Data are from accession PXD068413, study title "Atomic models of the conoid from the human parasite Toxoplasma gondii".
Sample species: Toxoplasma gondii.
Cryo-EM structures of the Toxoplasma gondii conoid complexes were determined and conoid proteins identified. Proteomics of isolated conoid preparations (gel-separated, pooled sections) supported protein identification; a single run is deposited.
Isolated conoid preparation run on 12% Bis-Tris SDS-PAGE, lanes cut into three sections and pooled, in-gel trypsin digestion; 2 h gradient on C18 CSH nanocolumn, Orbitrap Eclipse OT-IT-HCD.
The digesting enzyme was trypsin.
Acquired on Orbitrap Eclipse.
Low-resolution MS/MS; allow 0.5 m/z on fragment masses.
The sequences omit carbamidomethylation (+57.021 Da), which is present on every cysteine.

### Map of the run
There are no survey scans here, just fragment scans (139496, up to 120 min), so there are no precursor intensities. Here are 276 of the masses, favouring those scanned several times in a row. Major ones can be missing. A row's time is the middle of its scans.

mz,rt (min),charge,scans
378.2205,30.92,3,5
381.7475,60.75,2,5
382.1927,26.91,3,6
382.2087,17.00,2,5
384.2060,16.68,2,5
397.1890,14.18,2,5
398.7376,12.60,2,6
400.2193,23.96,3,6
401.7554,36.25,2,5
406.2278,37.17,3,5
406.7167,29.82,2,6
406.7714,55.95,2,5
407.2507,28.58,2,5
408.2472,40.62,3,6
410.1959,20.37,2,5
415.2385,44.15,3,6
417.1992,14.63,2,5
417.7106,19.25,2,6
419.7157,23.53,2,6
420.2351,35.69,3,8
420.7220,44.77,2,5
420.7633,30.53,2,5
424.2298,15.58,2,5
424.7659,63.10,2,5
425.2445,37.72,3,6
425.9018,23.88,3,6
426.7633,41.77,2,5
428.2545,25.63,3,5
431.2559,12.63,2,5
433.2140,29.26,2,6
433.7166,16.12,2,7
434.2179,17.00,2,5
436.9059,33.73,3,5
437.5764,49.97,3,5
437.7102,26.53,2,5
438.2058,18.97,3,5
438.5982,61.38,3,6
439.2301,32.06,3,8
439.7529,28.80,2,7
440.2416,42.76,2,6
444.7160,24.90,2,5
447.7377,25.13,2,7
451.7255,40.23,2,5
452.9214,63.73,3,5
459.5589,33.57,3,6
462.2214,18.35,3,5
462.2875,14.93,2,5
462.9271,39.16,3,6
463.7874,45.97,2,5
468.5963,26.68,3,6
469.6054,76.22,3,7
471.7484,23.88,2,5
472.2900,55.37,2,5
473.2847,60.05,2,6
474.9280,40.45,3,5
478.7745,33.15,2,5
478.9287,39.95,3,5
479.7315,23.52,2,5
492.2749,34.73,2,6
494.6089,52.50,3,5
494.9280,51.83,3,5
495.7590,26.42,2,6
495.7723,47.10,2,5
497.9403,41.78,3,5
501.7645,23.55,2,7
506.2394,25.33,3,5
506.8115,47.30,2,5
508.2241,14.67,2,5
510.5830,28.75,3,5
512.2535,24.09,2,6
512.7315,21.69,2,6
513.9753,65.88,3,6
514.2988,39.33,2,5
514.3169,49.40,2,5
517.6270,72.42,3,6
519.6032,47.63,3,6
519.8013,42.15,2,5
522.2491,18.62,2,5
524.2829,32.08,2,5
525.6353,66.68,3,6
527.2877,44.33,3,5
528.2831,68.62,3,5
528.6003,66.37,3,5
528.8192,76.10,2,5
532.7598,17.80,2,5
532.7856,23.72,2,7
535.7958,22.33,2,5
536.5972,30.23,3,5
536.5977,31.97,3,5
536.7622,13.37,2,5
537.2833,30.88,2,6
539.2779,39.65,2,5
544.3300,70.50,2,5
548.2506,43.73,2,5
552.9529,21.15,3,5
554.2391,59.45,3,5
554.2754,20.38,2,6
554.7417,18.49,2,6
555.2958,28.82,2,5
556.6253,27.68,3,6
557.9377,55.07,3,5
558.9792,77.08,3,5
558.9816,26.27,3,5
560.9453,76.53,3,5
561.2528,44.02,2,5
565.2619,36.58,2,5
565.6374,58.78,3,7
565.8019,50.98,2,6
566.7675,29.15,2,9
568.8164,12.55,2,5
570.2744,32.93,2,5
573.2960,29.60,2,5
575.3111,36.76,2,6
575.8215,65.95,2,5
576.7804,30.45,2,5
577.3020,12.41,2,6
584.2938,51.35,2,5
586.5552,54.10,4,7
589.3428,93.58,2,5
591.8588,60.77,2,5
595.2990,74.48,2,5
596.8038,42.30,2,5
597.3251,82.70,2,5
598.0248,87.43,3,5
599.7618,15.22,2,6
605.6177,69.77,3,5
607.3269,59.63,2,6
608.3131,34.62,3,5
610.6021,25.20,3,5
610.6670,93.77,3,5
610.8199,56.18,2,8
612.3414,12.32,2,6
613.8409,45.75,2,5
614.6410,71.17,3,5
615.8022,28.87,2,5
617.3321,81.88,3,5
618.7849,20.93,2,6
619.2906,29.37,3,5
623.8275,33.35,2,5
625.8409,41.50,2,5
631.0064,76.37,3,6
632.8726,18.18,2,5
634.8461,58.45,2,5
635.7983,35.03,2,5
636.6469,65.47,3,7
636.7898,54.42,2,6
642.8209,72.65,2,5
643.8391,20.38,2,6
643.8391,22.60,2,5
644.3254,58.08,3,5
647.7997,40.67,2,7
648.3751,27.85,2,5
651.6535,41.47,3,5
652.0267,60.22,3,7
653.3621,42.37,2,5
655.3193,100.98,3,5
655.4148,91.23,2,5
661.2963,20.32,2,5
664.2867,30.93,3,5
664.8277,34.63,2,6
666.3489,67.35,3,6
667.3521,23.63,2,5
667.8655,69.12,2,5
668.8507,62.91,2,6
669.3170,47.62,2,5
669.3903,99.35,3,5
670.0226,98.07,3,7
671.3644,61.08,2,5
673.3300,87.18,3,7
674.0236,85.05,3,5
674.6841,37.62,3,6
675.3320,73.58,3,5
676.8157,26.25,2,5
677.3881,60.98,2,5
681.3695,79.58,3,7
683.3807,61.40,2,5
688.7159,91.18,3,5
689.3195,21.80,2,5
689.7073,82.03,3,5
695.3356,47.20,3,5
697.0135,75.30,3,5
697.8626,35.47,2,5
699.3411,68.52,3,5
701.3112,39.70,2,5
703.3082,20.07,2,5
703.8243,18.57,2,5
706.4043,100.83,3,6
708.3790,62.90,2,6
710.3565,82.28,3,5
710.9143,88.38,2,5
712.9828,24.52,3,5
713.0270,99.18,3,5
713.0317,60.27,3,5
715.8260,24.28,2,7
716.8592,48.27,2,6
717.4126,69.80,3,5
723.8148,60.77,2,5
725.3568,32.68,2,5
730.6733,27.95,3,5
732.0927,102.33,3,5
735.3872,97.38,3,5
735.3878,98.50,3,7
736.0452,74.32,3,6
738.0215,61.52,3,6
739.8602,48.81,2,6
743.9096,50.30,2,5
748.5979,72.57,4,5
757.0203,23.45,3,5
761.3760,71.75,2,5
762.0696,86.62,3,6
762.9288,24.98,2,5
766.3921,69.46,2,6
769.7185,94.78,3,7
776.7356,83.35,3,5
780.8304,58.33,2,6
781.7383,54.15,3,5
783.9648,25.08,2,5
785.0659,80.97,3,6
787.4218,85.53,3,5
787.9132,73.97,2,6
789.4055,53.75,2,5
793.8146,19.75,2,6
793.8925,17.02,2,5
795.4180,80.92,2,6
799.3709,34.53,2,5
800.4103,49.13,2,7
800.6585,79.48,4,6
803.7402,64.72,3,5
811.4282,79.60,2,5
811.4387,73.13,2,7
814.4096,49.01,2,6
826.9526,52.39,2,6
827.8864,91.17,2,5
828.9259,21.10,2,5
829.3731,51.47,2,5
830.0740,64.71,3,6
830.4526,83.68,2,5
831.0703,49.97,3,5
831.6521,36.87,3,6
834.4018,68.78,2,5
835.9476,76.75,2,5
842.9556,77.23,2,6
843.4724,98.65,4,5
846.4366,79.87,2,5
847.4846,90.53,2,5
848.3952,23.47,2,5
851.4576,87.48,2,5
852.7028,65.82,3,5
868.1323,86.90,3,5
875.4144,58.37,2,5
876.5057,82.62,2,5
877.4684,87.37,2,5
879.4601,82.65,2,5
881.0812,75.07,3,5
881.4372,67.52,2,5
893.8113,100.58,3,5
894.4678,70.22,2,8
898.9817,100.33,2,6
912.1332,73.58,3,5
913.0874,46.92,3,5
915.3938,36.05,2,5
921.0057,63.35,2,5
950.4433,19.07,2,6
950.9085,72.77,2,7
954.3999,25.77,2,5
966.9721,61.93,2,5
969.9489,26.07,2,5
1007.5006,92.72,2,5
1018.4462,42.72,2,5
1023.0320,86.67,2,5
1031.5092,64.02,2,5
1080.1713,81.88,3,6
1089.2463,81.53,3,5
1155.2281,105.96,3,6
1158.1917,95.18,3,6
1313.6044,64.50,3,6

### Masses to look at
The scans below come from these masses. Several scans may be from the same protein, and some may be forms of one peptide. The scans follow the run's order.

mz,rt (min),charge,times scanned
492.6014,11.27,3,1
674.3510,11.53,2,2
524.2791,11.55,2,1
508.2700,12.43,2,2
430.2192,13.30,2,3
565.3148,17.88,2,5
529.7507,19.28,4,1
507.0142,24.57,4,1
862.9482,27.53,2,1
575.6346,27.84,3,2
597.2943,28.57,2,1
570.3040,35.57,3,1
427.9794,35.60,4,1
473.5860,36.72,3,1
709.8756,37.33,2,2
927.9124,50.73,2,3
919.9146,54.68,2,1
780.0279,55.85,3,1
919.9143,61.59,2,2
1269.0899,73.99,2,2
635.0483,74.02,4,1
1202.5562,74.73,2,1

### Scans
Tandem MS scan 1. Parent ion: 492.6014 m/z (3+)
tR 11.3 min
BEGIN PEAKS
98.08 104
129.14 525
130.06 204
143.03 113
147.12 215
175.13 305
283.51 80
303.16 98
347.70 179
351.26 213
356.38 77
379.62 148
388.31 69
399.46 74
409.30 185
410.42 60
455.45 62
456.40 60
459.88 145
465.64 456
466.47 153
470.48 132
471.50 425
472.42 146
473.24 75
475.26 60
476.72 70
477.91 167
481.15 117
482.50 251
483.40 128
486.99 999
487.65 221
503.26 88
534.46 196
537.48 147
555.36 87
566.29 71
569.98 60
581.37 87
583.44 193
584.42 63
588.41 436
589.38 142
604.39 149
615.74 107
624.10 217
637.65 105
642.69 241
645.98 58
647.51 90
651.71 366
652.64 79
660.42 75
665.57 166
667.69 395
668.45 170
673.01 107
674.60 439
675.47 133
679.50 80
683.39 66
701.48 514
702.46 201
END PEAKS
Putative peptide: KGDKAM(+15.99)KPTAEGVK
ID confidence: very high
Close rivals: n/a
From: Alkyl hydroperoxide reductase/ Thiol specific antioxidant/ Mal allergen, putative (TGME49_217890, A0A125YNG8)
Peak labels:
129.14	y1-H2O
701.48	y7
674.60	y13^2
588.41	y11^2
487.65	b9^2
147.12	y1
351.26	y7^2
702.46	y7 13C
665.57	b13^2 or y13-H2O^2
604.39	y6
615.74	b12^2
303.16	y3
647.51	b6
503.26	y5
388.31	b7^2
683.39	y7-H2O
645.98	y12^2

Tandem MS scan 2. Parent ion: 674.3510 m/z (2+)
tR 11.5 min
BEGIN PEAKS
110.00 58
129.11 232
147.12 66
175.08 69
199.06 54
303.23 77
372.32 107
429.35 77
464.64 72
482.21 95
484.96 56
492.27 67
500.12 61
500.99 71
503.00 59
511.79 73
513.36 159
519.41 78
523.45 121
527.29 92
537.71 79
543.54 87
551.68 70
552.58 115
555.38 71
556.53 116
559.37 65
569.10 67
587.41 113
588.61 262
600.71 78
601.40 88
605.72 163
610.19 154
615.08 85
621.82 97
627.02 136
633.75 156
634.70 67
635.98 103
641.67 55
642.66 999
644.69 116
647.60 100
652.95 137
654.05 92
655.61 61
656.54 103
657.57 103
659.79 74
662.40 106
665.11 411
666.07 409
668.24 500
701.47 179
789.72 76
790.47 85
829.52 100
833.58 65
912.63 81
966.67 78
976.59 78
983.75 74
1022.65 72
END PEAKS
Against scan 1, the neutral mass is about 128.09 Da lighter. The peaks in common include that scan's y1, y3, y7 and y11^2. Moved by the same mass: scan 1's b6 to 519.41 (b5 here).
Putative peptide: GDKAM(+15.99)KPTAEGVK
ID confidence: very high
Close rivals: n/a
From: Alkyl hydroperoxide reductase/ Thiol specific antioxidant/ Mal allergen, putative (TGME49_217890, A0A125YNG8)
Peak labels:
665.11	precursor-H2O^2
588.61	y11^2
129.11	y1-H2O
701.47	y7
523.45	b10^2
587.41	y6-NH3
372.32	b4
647.60	b6
829.52	y8
601.40	b12^2
976.59	y9
519.41	b5
303.23	y3
147.12	y1

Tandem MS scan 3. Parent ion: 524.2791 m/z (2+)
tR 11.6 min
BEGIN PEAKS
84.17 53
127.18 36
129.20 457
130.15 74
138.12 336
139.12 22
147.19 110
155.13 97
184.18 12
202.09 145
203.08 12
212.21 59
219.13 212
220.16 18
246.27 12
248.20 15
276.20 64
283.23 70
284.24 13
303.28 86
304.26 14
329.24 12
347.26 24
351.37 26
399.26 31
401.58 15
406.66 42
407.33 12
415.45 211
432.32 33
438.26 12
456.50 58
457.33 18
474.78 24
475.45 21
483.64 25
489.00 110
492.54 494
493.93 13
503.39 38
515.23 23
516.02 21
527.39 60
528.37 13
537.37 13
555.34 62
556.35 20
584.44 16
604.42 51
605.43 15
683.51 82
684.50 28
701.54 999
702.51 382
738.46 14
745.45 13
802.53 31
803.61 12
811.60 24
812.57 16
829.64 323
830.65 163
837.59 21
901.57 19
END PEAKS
Relative to scan 2, the neutral mass is about 300.14 Da lighter. Recurring here: scan 2's y1, y3, y7 and y8. Shifted by that mass: scan 2's b5 to 219.13 (b2 here), b6 to 347.26 (b3 here).
Putative peptide: AM(+15.99)KPTAEGVK
ID confidence: very high
Close rivals: n/a
From: Alkyl hydroperoxide reductase/ Thiol specific antioxidant/ Mal allergen, putative (TGME49_217890, A0A125YNG8)
Peak labels:
701.54	y7
129.20	y1-H2O
702.51	y7 13C
829.64	y8
219.13	b2
415.45	y8^2
830.65	y8 13C
202.09	b2-NH3
489.00	y9^2
147.19	y1
303.28	y3
683.51	y7-H2O
527.39	b5-H2O
604.42	y6
503.39	y5
432.32	y4
802.53	b8
351.37	y7^2
811.60	y8-H2O
347.26	b3
901.57	b9
605.43	y6 13C
745.45	b7
246.27	y2
803.61	b8 13C

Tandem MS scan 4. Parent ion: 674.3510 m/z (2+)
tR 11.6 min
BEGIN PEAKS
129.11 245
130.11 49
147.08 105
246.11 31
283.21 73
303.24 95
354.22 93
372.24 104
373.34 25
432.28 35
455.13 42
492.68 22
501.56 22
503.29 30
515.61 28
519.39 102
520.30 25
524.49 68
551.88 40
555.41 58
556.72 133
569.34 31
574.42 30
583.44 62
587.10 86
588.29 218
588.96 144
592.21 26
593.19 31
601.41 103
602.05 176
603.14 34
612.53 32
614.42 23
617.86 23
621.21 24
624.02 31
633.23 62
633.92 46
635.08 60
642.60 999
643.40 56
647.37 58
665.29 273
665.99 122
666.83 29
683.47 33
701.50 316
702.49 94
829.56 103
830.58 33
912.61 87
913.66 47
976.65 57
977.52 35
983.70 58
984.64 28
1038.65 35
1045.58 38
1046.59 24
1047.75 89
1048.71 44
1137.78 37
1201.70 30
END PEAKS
Same precursor as scan 2 and at about the same time. The peaks in common include scan 2's b6, b12^2, y1, y3, y7, y8, y9 and y11^2.
Putative peptide: GDKAM(+15.99)KPTAEGVK
ID confidence: very high
Close rivals: n/a
From: Alkyl hydroperoxide reductase/ Thiol specific antioxidant/ Mal allergen, putative (TGME49_217890, A0A125YNG8)
Peak labels:
701.50	y7
665.29	precursor-H2O^2
129.11	y1-H2O
588.29	y11^2
147.08	y1
372.24	b4
601.41	b12^2
829.56	y8
519.39	b5
303.24	y3
702.49	y7 13C
354.22	b4-H2O
1047.75	y10
283.21	b3-H2O
524.49	y10^2
647.37	b6
976.65	y9
1048.71	y10 13C
1045.58	b10
432.28	y4
977.52	y9 13C
830.58	y8 13C
683.47	y7-H2O
246.11	y2
1201.70	b12
503.29	y5
520.30	b5 13C
373.34	b4 13C
1046.59	b10 13C

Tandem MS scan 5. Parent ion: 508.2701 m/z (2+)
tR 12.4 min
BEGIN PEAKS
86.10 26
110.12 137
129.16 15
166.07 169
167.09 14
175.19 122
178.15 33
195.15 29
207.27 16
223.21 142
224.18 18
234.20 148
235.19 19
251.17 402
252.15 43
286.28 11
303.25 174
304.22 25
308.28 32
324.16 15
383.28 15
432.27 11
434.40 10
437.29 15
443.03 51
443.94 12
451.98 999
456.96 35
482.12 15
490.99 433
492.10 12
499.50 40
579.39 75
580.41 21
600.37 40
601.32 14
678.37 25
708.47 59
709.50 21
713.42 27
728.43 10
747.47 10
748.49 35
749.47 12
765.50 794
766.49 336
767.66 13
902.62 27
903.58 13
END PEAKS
Putative peptide: LHGEFEKR
ID confidence: very high
Close rivals: n/a
From: Alkyl hydroperoxide reductase/ Thiol specific antioxidant/ Mal allergen, putative (TGME49_217890, A0A125YNG8)
Peak labels:
451.98	y7^2
765.50	y6
251.17	b2
766.49	y6 13C
303.25	y2
234.20	b2-NH3
223.21	a2
110.12	immonium H
175.19	y1
579.39	y4
708.47	y5
499.50	precursor-H2O^2
748.49	y6-NH3
308.28	b3
902.62	y7
713.42	b6
580.41	y4 13C
709.50	y5 13C
437.29	b4
903.58	y7 13C
749.47	y6-NH3 13C

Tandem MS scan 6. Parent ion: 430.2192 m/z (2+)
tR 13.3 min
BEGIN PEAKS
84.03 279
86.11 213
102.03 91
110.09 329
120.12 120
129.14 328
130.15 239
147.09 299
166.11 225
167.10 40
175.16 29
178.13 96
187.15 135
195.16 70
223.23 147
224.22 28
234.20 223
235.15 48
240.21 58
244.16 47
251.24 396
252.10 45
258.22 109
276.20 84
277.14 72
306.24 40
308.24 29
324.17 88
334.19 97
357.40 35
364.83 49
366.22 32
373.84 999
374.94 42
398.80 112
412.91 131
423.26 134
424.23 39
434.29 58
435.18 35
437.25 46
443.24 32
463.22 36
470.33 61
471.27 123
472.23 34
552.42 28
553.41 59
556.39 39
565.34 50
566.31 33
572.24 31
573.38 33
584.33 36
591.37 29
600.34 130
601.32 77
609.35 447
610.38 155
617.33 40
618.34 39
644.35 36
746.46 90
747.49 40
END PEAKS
Against scan 5, the neutral mass is about 156.10 Da lighter. Shared peaks include scan 5's b2, b3 and b4. Moved by the same mass: that scan's y2 to 147.09 (y1 here), y4 to 423.26 (y3 here), y5 to 552.42 (y4 here), y6 to 609.35 (y5 here), y7 to 746.46 (y6 here).
Putative peptide: LHGEFEK
ID confidence: very high
Close rivals: n/a
From: Alkyl hydroperoxide reductase/ Thiol specific antioxidant/ Mal allergen, putative (TGME49_217890, A0A125YNG8)
Peak labels:
373.84	y6^2
609.35	y5
251.24	b2
110.09	immonium H
129.14	y1-H2O
147.09	y1
234.20	b2-NH3
610.38	y5 13C
223.23	a2
423.26	y3
120.12	immonium F
258.22	y2-H2O
746.46	y6
276.20	y2
437.25	b4
747.49	y6 13C
556.39	a5
424.23	y3 13C
584.33	b5
591.37	y5-H2O
308.24	b3
552.42	y4

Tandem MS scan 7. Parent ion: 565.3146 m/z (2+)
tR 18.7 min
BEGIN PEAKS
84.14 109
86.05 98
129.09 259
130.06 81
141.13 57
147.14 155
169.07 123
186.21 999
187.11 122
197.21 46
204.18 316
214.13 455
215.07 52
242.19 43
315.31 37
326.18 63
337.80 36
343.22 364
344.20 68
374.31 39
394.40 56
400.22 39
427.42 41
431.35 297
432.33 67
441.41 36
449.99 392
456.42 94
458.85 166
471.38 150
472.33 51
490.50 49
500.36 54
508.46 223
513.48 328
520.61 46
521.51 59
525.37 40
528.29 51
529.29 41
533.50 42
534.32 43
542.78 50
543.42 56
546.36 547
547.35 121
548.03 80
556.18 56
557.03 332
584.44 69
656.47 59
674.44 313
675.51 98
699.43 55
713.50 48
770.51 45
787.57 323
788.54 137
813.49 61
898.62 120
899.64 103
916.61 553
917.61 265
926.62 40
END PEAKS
Putative peptide: NVELKDGGIGK
ID confidence: very high
Close rivals: n/a
From: Alkyl hydroperoxide reductase/ Thiol specific antioxidant/ Mal allergen, putative (TGME49_217890, A0A125YNG8)
Peak labels:
186.21	a2
916.61	y9
546.36	y6
214.13	b2
449.99	y9-H2O^2
343.22	b3
787.57	y8
204.18	y2
674.44	y7
431.35	y5
917.61	y9 13C
129.09	y1-H2O
508.46	y10^2
458.85	y9^2
147.14	y1
788.54	y8 13C
547.35	y6 13C
898.62	y9-H2O or a9
86.05	immonium L/I
675.51	y7 13C
456.42	b4
584.44	b5
432.33	y5 13C
326.18	b3-NH3
813.49	b8
656.47	y7-H2O
394.40	y8^2
699.43	b6
528.29	y6-H2O
197.21	b2-NH3
770.51	y8-NH3
926.62	b9
374.31	y4
315.31	a3
337.80	y7^2

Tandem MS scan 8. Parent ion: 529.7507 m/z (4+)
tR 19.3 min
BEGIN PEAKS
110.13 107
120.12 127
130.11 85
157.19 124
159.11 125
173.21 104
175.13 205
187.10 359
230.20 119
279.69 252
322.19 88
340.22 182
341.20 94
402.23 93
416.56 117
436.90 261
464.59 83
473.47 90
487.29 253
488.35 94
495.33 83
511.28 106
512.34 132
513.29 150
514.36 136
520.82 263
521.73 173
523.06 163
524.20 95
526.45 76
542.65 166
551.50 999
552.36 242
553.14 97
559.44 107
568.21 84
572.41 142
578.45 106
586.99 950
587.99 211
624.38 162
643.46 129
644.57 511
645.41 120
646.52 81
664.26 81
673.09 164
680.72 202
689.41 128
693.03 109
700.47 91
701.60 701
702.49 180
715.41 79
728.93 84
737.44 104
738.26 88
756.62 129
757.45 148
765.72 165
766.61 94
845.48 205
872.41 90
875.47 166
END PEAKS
Putative peptide: RTSAGGAEFHEEEAAAPTAGR via the M+1 peak
ID confidence: low
Close rivals: n/a
From: Phosphatidylinositol-4-phosphate 5-Kinase (TGME49_245730, S8G013), if the peptide is right
Peak labels:
551.50	y11^2
701.60	b13^2
175.13	y1
513.29	b6-NH3
572.41	y6 or b11^2
512.34	b6-H2O
643.46	y7
120.12	immonium F
230.20	a2
110.13	immonium H
173.21	b3^2

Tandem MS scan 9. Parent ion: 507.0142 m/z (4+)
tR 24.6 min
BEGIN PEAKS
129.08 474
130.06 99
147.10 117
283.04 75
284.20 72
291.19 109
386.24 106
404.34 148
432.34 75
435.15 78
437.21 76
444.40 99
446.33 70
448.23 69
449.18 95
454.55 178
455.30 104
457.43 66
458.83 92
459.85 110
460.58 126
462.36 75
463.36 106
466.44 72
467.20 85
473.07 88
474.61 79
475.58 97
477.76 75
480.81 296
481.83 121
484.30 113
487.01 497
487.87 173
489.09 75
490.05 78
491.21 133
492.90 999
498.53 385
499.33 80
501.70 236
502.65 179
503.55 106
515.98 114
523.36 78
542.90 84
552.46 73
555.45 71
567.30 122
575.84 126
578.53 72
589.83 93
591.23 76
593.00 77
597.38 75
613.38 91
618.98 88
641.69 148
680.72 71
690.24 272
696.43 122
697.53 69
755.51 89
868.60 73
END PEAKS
Putative peptide: GDKAM(+15.99)KPTAEGVKEYLGSK
ID confidence: very high
Close rivals: n/a
From: Alkyl hydroperoxide reductase/ Thiol specific antioxidant/ Mal allergen, putative (TGME49_217890, A0A125YNG8)
Peak labels:
487.01	b14^3
129.08	y1-H2O
641.69	y12^2
404.34	y4
491.21	a5 or y9^2
460.58	y13^3
575.84	y16^3
567.30	y5
696.43	y6
147.10	y1
291.19	y3
386.24	y4-H2O
458.83	b9^2
542.90	b11-H2O^2
523.36	b10^2
462.36	y8^2
555.45	y10^2
697.53	y6 13C

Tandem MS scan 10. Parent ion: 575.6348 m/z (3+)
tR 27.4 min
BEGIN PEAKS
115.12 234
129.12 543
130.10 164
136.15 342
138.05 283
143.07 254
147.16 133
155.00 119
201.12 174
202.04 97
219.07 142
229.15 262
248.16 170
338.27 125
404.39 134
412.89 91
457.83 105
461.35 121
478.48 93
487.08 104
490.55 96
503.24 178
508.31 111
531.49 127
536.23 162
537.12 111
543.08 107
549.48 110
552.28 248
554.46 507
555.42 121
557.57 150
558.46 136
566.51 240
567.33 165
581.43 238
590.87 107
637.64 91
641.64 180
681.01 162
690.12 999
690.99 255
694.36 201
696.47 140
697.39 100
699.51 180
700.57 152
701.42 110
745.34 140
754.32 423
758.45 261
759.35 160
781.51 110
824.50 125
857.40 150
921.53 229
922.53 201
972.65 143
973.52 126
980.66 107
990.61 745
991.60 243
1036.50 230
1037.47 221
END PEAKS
Compared with scan 9, this peptide measures about 300.15 Da lighter. The peaks in common include that scan's y1, y4, y6 and y12^2.
Putative peptide: AM(+15.99)KPTAEGVKEYLGSK
ID confidence: very high
Close rivals: n/a
From: Alkyl hydroperoxide reductase/ Thiol specific antioxidant/ Mal allergen, putative (TGME49_217890, A0A125YNG8)
Peak labels:
690.12	y13^2
129.12	y1-H2O
754.32	y14^2
136.15	immonium Y
641.64	y12^2
503.24	y14^3
201.12	b2-H2O
219.07	b2
745.34	b7
696.47	y6
404.39	y4
147.16	y1
824.50	y7
590.87	y11^2
980.66	y9
412.89	y7^2

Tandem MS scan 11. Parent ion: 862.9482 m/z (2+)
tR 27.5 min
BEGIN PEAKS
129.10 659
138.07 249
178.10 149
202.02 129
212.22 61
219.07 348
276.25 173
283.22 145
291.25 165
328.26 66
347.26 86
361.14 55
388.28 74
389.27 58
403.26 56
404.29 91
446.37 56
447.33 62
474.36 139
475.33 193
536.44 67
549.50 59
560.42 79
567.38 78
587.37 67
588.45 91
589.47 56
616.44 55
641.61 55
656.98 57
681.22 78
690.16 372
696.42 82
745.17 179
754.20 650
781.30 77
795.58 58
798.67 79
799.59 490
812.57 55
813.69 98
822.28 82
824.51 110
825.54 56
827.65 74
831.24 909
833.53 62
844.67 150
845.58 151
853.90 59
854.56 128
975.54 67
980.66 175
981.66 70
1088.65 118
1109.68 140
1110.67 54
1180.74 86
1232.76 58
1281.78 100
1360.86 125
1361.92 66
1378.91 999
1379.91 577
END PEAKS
Same neutral mass as scan 10, at another charge and at about the same time. Recurring here: scan 10's b2, y4, y6, y7, y9, y12^2, y13^2 and y14^2.
Putative peptide: AM(+15.99)KPTAEGVKEYLGSK
ID confidence: very high
Close rivals: n/a
From: Alkyl hydroperoxide reductase/ Thiol specific antioxidant/ Mal allergen, putative (TGME49_217890, A0A125YNG8)
Peak labels:
1378.91	y13
129.10	y1-H2O
754.20	y14^2
1379.91	y13 13C
690.16	y13^2
219.07	b2
745.17	y14-H2O^2
980.66	y9
291.25	y3
1109.68	y10
1360.86	y13-H2O
824.51	y7
1281.78	y12
404.29	y4
588.45	a6
347.26	b3
1180.74	y11
696.42	y6
567.38	y5
827.65	y15^2
981.66	y9 13C
1361.92	y13-H2O 13C
549.50	y5-H2O
825.54	y7 13C
641.61	y12^2
616.44	b6
1110.67	y10 13C

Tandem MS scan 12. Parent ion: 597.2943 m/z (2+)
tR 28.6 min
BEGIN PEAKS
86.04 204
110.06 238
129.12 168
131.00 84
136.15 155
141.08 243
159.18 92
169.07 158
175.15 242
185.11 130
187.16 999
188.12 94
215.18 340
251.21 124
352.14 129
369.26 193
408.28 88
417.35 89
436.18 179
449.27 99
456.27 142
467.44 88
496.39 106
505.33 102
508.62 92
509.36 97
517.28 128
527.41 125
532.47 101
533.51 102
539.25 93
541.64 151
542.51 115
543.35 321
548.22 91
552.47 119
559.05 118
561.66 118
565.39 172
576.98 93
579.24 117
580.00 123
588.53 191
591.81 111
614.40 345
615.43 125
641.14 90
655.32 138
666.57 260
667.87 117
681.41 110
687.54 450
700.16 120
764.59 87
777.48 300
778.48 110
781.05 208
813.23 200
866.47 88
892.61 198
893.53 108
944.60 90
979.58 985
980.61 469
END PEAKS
Putative peptide: TLSDYASSPPR
ID confidence: very high
Close rivals: n/a
From: Rhomboid-like protease 2 (ROM2, Q695T9)
Peak labels:
187.16	a2
979.58	y9
980.61	y9 13C
614.40	y6
215.18	b2
543.35	y5
777.48	y7
175.15	y1
86.04	immonium L/I
892.61	y8
369.26	y3
588.53	precursor-H2O^2
136.15	immonium Y
456.27	y4
615.43	y6 13C
778.48	y7 13C
893.53	y8 13C
417.35	b4

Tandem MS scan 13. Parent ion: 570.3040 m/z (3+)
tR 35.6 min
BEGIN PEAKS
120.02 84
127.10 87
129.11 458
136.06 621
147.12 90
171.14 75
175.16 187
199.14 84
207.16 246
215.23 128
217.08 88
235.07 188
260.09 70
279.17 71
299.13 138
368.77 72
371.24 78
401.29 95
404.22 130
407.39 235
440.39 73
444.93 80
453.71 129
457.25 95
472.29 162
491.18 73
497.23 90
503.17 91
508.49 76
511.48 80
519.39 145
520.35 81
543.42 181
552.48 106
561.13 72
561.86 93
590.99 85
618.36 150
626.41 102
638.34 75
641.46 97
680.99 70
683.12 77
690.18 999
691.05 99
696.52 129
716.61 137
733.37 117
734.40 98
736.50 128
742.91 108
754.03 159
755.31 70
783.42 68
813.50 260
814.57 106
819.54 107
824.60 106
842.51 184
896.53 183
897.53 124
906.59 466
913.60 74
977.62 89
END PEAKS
Against scan 11, this peptide measures about 15.99 Da lighter. Shared peaks include that scan's y4, y6, y7, y12^2, y13^2 and y14^2. Shifted by that mass, divided by the ion's charge: that scan's y15^2 to 819.54.
Putative peptide: AMKPTAEGVKEYLGSK
ID confidence: very high
Close rivals: n/a
From: Alkyl hydroperoxide reductase/ Thiol specific antioxidant/ Mal allergen, putative (TGME49_217890, A0A125YNG8)
Peak labels:
690.18	y13^2
136.06	immonium Y
906.59	y8-NH3
129.11	y1-H2O
175.16	a2
754.03	y14^2
404.22	y4
696.52	y6
819.54	y15^2
824.60	y7
641.46	y12^2
503.17	y14^3
147.12	y1
217.08	y2-NH3
590.99	y11^2
491.18	y9^2
680.99	y13-H2O^2

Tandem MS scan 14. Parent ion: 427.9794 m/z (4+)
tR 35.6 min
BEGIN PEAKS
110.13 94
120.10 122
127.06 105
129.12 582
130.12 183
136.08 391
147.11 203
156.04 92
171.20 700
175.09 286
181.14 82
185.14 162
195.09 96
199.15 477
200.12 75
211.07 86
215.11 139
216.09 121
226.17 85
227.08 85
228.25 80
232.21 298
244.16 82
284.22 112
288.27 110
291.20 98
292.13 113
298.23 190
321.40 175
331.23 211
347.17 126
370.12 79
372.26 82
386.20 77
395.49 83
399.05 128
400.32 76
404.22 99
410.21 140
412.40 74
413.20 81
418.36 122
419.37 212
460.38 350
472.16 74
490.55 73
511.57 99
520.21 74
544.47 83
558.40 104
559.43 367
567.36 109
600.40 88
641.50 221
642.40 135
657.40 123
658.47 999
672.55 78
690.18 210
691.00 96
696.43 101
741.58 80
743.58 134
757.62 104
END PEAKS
Same neutral mass as scan 13, at another charge and at about the same time. Shared peaks include scan 13's y1, y4, y6, y12^2 and y13^2.
Putative peptide: AMKPTAEGVKEYLGSK
ID confidence: very high
Close rivals: n/a
From: Alkyl hydroperoxide reductase/ Thiol specific antioxidant/ Mal allergen, putative (TGME49_217890, A0A125YNG8)
Peak labels:
129.12	y1-H2O
136.08	immonium Y
460.38	y13^3
175.09	a2
641.50	y12^2
331.23	b3
690.18	y13^2
147.11	y1
185.14	b2-H2O
410.21	b4-H2O
567.36	y5
696.43	y6
404.22	y4
291.20	y3
600.40	b6
386.20	y4-H2O
400.32	a4

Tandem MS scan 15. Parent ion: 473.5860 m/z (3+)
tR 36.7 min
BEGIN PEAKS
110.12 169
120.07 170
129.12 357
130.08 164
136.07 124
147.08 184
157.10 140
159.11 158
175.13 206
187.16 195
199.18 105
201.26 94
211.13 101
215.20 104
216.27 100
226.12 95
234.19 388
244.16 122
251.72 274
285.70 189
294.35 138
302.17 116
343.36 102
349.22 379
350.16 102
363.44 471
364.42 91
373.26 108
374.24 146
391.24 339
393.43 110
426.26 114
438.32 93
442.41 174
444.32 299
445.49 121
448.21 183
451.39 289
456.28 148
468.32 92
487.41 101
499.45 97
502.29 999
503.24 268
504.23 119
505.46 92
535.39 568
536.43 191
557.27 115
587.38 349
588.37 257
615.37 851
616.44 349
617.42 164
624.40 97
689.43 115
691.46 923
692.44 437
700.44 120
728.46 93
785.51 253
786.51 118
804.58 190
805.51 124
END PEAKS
Putative peptide: RGCQLLGVSVDSK
ID confidence: very high
Close rivals: n/a
From: Alkyl hydroperoxide reductase/ Thiol specific antioxidant/ Mal allergen, putative (TGME49_217890, A0A125YNG8)
Peak labels:
502.29	b4
691.46	y7
615.37	b5
535.39	y5
692.44	y7 13C
234.19	y2
349.22	y3
129.12	y1-H2O or a1
616.44	b5 13C
587.38	a5
251.72	b4^2
503.24	b4 13C
785.51	b7
536.43	y5 13C
804.58	y8
147.08	y1
448.21	y4
374.24	b3
805.51	y8 13C
786.51	b7 13C
393.43	b7^2
350.16	y3 13C
728.46	b6

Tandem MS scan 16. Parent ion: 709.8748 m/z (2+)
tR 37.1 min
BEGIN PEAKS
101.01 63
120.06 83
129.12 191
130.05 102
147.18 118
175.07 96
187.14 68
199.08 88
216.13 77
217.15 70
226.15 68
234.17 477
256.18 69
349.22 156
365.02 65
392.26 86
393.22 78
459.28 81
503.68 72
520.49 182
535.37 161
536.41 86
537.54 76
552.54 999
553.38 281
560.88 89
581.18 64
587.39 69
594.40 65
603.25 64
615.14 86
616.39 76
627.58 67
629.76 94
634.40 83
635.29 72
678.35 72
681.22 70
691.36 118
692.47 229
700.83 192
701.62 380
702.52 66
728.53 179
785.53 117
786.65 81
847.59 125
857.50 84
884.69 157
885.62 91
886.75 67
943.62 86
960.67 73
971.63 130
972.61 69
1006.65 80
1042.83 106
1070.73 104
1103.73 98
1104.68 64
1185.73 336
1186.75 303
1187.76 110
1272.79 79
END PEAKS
Same neutral mass as scan 15, in a different charge state and at about the same time. Shared peaks include scan 15's b6, b7, y1, y2, y3, y5 and y7.
Putative peptide: RGCQLLGVSVDSK
ID confidence: very high
Close rivals: n/a
From: Alkyl hydroperoxide reductase/ Thiol specific antioxidant/ Mal allergen, putative (TGME49_217890, A0A125YNG8)
Peak labels:
234.17	y2
1185.73	b11
1186.75	b11 13C
700.83	precursor-H2O^2
129.12	y1-H2O or a1
728.53	b6
535.37	y5
884.69	b8
349.22	y3
971.63	b9
147.18	y1
691.36	y7
785.53	b7
1070.73	b10
885.62	b8 13C
943.62	a9
634.40	y6
1272.79	b12
972.61	b9 13C
587.39	a5
594.40	y11-H2O^2

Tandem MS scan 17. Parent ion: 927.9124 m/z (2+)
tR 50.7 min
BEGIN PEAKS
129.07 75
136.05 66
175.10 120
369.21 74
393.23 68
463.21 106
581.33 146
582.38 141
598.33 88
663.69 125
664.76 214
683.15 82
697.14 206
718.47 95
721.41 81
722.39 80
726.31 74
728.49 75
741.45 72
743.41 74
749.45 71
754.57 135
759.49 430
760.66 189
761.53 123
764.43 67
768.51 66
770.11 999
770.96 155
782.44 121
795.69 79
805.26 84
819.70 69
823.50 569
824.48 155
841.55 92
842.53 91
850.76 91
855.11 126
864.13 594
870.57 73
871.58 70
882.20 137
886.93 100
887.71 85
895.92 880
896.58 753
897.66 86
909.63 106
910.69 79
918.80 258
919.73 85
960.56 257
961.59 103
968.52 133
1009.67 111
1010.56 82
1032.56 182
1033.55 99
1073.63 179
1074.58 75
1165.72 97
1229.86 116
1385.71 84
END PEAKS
Putative peptide: M(+15.99)AEDYGVLHPEGM(+15.99)AFR
ID confidence: very high
Close rivals: n/a
From: Alkyl hydroperoxide reductase/ Thiol specific antioxidant/ Mal allergen, putative (TGME49_217890, A0A125YNG8)
Peak labels:
823.50	y7
960.56	y8
697.14	y12^2
1032.56	b9
1073.63	y9
824.48	y7 13C
754.57	y13^2
782.44	b7
175.10	y1
463.21	b4
961.59	y8 13C
1033.55	b9 13C
598.33	a5
1074.58	y9 13C
726.31	y6
393.23	y3
764.43	b7-H2O
136.05	immonium Y

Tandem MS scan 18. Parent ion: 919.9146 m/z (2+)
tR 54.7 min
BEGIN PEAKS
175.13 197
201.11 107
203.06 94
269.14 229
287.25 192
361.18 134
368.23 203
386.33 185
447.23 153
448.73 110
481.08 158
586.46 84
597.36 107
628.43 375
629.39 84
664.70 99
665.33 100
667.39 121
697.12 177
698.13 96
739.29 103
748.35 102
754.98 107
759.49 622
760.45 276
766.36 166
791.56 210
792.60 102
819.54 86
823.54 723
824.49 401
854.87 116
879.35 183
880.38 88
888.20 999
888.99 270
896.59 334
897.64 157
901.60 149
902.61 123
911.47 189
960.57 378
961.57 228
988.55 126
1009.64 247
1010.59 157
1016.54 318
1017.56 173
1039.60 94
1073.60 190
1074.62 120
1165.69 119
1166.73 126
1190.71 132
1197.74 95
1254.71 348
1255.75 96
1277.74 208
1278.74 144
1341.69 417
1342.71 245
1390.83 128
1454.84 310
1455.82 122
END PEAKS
Relative to scan 17, this peptide measures about 16.00 Da lighter. Recurring here: that scan's y7, y8, y9 and y12^2. Moved by the same mass: that scan's b4 to 447.23, b7 to 766.36, b9 to 1016.54.
Putative peptide: MAEDYGVLHPEGM(+15.99)AFR
ID confidence: very high
Close rivals: n/a
From: Alkyl hydroperoxide reductase/ Thiol specific antioxidant/ Mal allergen, putative (TGME49_217890, A0A125YNG8)
Peak labels:
823.54	y7
759.49	b14^2
824.49	y7 13C
960.57	y8
1016.54	b9
961.57	y8 13C
175.13	y1 or a2
1073.60	y9
879.35	b8
697.12	y12^2
1017.56	b9 13C
766.36	b7
481.08	y8^2
447.23	b4
667.39	b6
1074.62	y9 13C
597.36	y5
748.35	b7-H2O
203.06	b2
880.38	b8 13C

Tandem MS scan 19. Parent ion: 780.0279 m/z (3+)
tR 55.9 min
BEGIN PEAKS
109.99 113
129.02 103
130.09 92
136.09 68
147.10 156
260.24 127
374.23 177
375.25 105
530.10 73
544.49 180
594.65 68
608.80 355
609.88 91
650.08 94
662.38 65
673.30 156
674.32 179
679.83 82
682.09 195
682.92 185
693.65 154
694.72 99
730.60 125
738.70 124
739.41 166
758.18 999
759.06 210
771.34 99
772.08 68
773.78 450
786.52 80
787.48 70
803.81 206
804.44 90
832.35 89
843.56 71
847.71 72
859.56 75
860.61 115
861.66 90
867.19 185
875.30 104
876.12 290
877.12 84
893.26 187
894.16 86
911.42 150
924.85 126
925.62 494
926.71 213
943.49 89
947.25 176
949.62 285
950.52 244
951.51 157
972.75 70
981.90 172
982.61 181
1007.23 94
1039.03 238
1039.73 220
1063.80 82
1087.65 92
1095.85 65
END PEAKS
Putative peptide: GGWHPAGTEGGGGEDPGDEKTKAK
ID confidence: low
Close rivals: n/a
From: Phosphatidylinositol-4-phosphate 5-Kinase (TGME49_245730, S8G013), if the peptide is right
Peak labels:
773.78	precursor-H2O^3
893.26	b9
867.19	y18^2
147.10	y1
109.99	immonium H
875.30	b9-H2O
129.02	y1-H2O
1007.23	b11
894.16	b9 13C

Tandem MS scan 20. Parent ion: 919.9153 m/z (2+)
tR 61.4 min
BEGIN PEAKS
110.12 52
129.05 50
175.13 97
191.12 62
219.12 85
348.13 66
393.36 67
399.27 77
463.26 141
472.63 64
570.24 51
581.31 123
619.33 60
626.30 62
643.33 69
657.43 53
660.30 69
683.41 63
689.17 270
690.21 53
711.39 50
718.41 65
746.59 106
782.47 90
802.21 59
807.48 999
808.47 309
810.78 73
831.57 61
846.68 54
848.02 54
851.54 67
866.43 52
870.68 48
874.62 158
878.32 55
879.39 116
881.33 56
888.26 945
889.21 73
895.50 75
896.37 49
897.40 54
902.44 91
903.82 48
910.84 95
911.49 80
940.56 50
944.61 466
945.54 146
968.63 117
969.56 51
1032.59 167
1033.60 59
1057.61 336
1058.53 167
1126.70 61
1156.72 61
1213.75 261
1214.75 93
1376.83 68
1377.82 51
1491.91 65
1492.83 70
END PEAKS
Against scan 17, the neutral mass is about 15.99 Da lighter. The peaks in common include that scan's b4, b7, b9, y1 and y3. Moved by the same mass, divided by the ion's charge: scan 17's y7 to 807.48, y8 to 944.61, y9 to 1057.61, y12^2 to 689.17, y13^2 to 746.59.
Putative peptide: M(+15.99)AEDYGVLHPEGMAFR
ID confidence: very high
Close rivals: n/a
From: Alkyl hydroperoxide reductase/ Thiol specific antioxidant/ Mal allergen, putative (TGME49_217890, A0A125YNG8)
Peak labels:
807.48	y7
944.61	y8
1057.61	y9
808.47	y7 13C
689.17	y12^2
1213.75	y11
1058.53	y9 13C
1032.59	b9
945.54	y8 13C
463.26	b4
581.31	y5
746.59	y13^2
175.13	y1
910.84	precursor-H2O^2
1214.75	y11 13C
782.47	b7
219.12	b2
895.50	b8
1492.83	y13 13C
1376.83	y12
393.36	y3
348.13	b3
1491.91	y13
683.41	b6
626.30	b5
191.12	a2
1156.72	y10
1033.60	b9 13C
846.68	y15^2
110.12	immonium H
1377.82	y12 13C
896.37	b8 13C

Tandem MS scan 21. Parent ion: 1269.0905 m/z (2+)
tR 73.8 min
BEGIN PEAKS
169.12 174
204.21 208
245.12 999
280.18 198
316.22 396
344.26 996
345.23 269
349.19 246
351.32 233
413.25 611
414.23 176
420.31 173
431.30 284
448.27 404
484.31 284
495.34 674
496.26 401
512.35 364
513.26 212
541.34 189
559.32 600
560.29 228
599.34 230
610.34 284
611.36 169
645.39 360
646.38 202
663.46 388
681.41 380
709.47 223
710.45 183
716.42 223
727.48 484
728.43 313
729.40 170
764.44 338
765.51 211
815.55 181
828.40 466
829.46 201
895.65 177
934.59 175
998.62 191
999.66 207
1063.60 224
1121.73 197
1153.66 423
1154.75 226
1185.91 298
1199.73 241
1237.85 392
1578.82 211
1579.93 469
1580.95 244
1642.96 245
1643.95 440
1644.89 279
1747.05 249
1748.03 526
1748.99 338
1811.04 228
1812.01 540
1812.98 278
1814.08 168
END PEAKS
Putative peptide: PAPM(+15.99)VSQPAPAFEAEAVM(+15.99)ADGSFGK
ID confidence: very high
Close rivals: n/a
From: Alkyl hydroperoxide reductase/ Thiol specific antioxidant/ Mal allergen, putative (TGME49_217890, A0A125YNG8)
Peak labels:
495.34	y5
413.25	b4
727.48	b7
828.40	y8
681.41	y7
512.35	b5
484.31	a5
610.34	y6
1642.96	y16
351.32	y3
599.34	b6
1811.04	y18
1063.60	b11
709.47	b7-H2O
204.21	y2
829.46	y8 13C
998.62	y10
895.65	b9
414.23	b4 13C
169.12	b2
420.31	y4-H2O

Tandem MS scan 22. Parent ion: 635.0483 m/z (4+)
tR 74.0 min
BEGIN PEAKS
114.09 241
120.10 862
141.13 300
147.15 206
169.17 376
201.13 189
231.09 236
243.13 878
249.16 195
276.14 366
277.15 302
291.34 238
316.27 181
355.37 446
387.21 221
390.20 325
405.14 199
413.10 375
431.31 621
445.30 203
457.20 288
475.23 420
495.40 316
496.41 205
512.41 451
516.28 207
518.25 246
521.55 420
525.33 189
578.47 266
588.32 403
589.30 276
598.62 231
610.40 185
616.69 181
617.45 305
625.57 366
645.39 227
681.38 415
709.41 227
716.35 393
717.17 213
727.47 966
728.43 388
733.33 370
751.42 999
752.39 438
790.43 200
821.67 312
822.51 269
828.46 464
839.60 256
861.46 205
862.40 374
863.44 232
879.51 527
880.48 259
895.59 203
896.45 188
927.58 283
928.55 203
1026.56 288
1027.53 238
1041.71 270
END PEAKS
The same neutral mass as scan 21, in a different charge state and at about the same time. The peaks in common include that scan's b2, b5, b7, b9, y5, y6, y7 and y8.
Putative peptide: PAPM(+15.99)VSQPAPAFEAEAVM(+15.99)ADGSFGK
ID confidence: high
Close rivals: n/a
From: Alkyl hydroperoxide reductase/ Thiol specific antioxidant/ Mal allergen, putative (TGME49_217890, A0A125YNG8)
Peak labels:
727.47	b7
120.10	immonium F
828.46	y8
512.41	b5
681.38	y7
728.43	b7 13C
169.17	b2
495.40	y5
141.13	a2
927.58	y9
1041.71	b21-H2O^2
709.41	b7-H2O
147.15	y1
895.59	b9
928.55	y9 13C
610.40	y6

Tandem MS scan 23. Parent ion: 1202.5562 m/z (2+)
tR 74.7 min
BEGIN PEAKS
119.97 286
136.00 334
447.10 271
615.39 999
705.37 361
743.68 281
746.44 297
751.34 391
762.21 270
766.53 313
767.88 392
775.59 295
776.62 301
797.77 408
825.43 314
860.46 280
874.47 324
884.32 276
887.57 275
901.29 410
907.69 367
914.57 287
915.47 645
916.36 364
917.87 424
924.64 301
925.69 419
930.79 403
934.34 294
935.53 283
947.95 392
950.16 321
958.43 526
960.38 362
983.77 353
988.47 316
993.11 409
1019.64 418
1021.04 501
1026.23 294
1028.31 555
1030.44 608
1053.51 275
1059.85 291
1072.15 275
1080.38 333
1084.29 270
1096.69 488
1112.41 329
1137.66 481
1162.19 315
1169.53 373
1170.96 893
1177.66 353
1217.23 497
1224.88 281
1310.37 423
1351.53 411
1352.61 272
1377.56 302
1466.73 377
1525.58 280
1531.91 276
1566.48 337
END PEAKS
Putative peptide: M(+15.99)LDALQHVEQYGEVCPANWK
ID confidence: high
Close rivals: n/a
From: Alkyl hydroperoxide reductase/ Thiol specific antioxidant/ Mal allergen, putative (TGME49_217890, A0A125YNG8)
Peak labels:
615.39	y5
1351.53	y11
136.00	immonium Y
874.47	y7
825.43	b7
924.64	b8
775.59	y6
119.97	a1
1053.51	b9
1352.61	y11 13C
447.10	b4 or y3

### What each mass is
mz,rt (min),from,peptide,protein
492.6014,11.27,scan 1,KGDKAM(+15.99)KPTAEGVK,"Alkyl hydroperoxide reductase/ Thiol specific antioxidant/ Mal allergen, putative (A0A125YNG8)"
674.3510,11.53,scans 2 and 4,GDKAM(+15.99)KPTAEGVK,"Alkyl hydroperoxide reductase/ Thiol specific antioxidant/ Mal allergen, putative (A0A125YNG8)"
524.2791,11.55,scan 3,AM(+15.99)KPTAEGVK,"Alkyl hydroperoxide reductase/ Thiol specific antioxidant/ Mal allergen, putative (A0A125YNG8)"
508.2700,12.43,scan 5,LHGEFEKR,"Alkyl hydroperoxide reductase/ Thiol specific antioxidant/ Mal allergen, putative (A0A125YNG8)"
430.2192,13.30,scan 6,LHGEFEK,"Alkyl hydroperoxide reductase/ Thiol specific antioxidant/ Mal allergen, putative (A0A125YNG8)"
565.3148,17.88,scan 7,NVELKDGGIGK,"Alkyl hydroperoxide reductase/ Thiol specific antioxidant/ Mal allergen, putative (A0A125YNG8)"
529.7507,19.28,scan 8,RTSAGGAEFHEEEAAAPTAGR via the M+1 peak (uncertain),"Phosphatidylinositol-4-phosphate 5-Kinase (S8G013), if the peptide is right"
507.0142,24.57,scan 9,GDKAM(+15.99)KPTAEGVKEYLGSK,"Alkyl hydroperoxide reductase/ Thiol specific antioxidant/ Mal allergen, putative (A0A125YNG8)"
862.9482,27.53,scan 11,AM(+15.99)KPTAEGVKEYLGSK,"Alkyl hydroperoxide reductase/ Thiol specific antioxidant/ Mal allergen, putative (A0A125YNG8)"
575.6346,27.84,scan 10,AM(+15.99)KPTAEGVKEYLGSK,"Alkyl hydroperoxide reductase/ Thiol specific antioxidant/ Mal allergen, putative (A0A125YNG8)"
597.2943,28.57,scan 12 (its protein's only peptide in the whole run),TLSDYASSPPR,ROM2 (rests on one peptide)
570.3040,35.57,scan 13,AMKPTAEGVKEYLGSK,"Alkyl hydroperoxide reductase/ Thiol specific antioxidant/ Mal allergen, putative (A0A125YNG8)"
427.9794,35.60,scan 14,AMKPTAEGVKEYLGSK,"Alkyl hydroperoxide reductase/ Thiol specific antioxidant/ Mal allergen, putative (A0A125YNG8)"
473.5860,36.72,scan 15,RGCQLLGVSVDSK,"Alkyl hydroperoxide reductase/ Thiol specific antioxidant/ Mal allergen, putative (A0A125YNG8)"
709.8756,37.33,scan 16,RGCQLLGVSVDSK,"Alkyl hydroperoxide reductase/ Thiol specific antioxidant/ Mal allergen, putative (A0A125YNG8)"
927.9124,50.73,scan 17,M(+15.99)AEDYGVLHPEGM(+15.99)AFR,"Alkyl hydroperoxide reductase/ Thiol specific antioxidant/ Mal allergen, putative (A0A125YNG8)"
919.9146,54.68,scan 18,MAEDYGVLHPEGM(+15.99)AFR,"Alkyl hydroperoxide reductase/ Thiol specific antioxidant/ Mal allergen, putative (A0A125YNG8)"
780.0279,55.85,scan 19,GGWHPAGTEGGGGEDPGDEKTKAK (uncertain),"Phosphatidylinositol-4-phosphate 5-Kinase (S8G013), if the peptide is right"
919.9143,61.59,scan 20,M(+15.99)AEDYGVLHPEGMAFR,"Alkyl hydroperoxide reductase/ Thiol specific antioxidant/ Mal allergen, putative (A0A125YNG8)"
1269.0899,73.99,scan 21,PAPM(+15.99)VSQPAPAFEAEAVM(+15.99)ADGSFGK,"Alkyl hydroperoxide reductase/ Thiol specific antioxidant/ Mal allergen, putative (A0A125YNG8)"
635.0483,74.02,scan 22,PAPM(+15.99)VSQPAPAFEAEAVM(+15.99)ADGSFGK,"Alkyl hydroperoxide reductase/ Thiol specific antioxidant/ Mal allergen, putative (A0A125YNG8)"
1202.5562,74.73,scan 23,M(+15.99)LDALQHVEQYGEVCPANWK,"Alkyl hydroperoxide reductase/ Thiol specific antioxidant/ Mal allergen, putative (A0A125YNG8)"

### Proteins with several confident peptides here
- Scans 1, 2, 3, 4, 5, 6, 7, 9, 10, 11, 13, 14, 15, 16, 17, 18, 20, 21, 22 and 23: 12 peptides of Alkyl hydroperoxide reductase/ Thiol specific antioxidant/ Mal allergen, putative (TGME49_217890, A0A125YNG8). These scans cover residues 2-26, 61-80, 88-98, 111-126 and 157-196 of its 196 residues.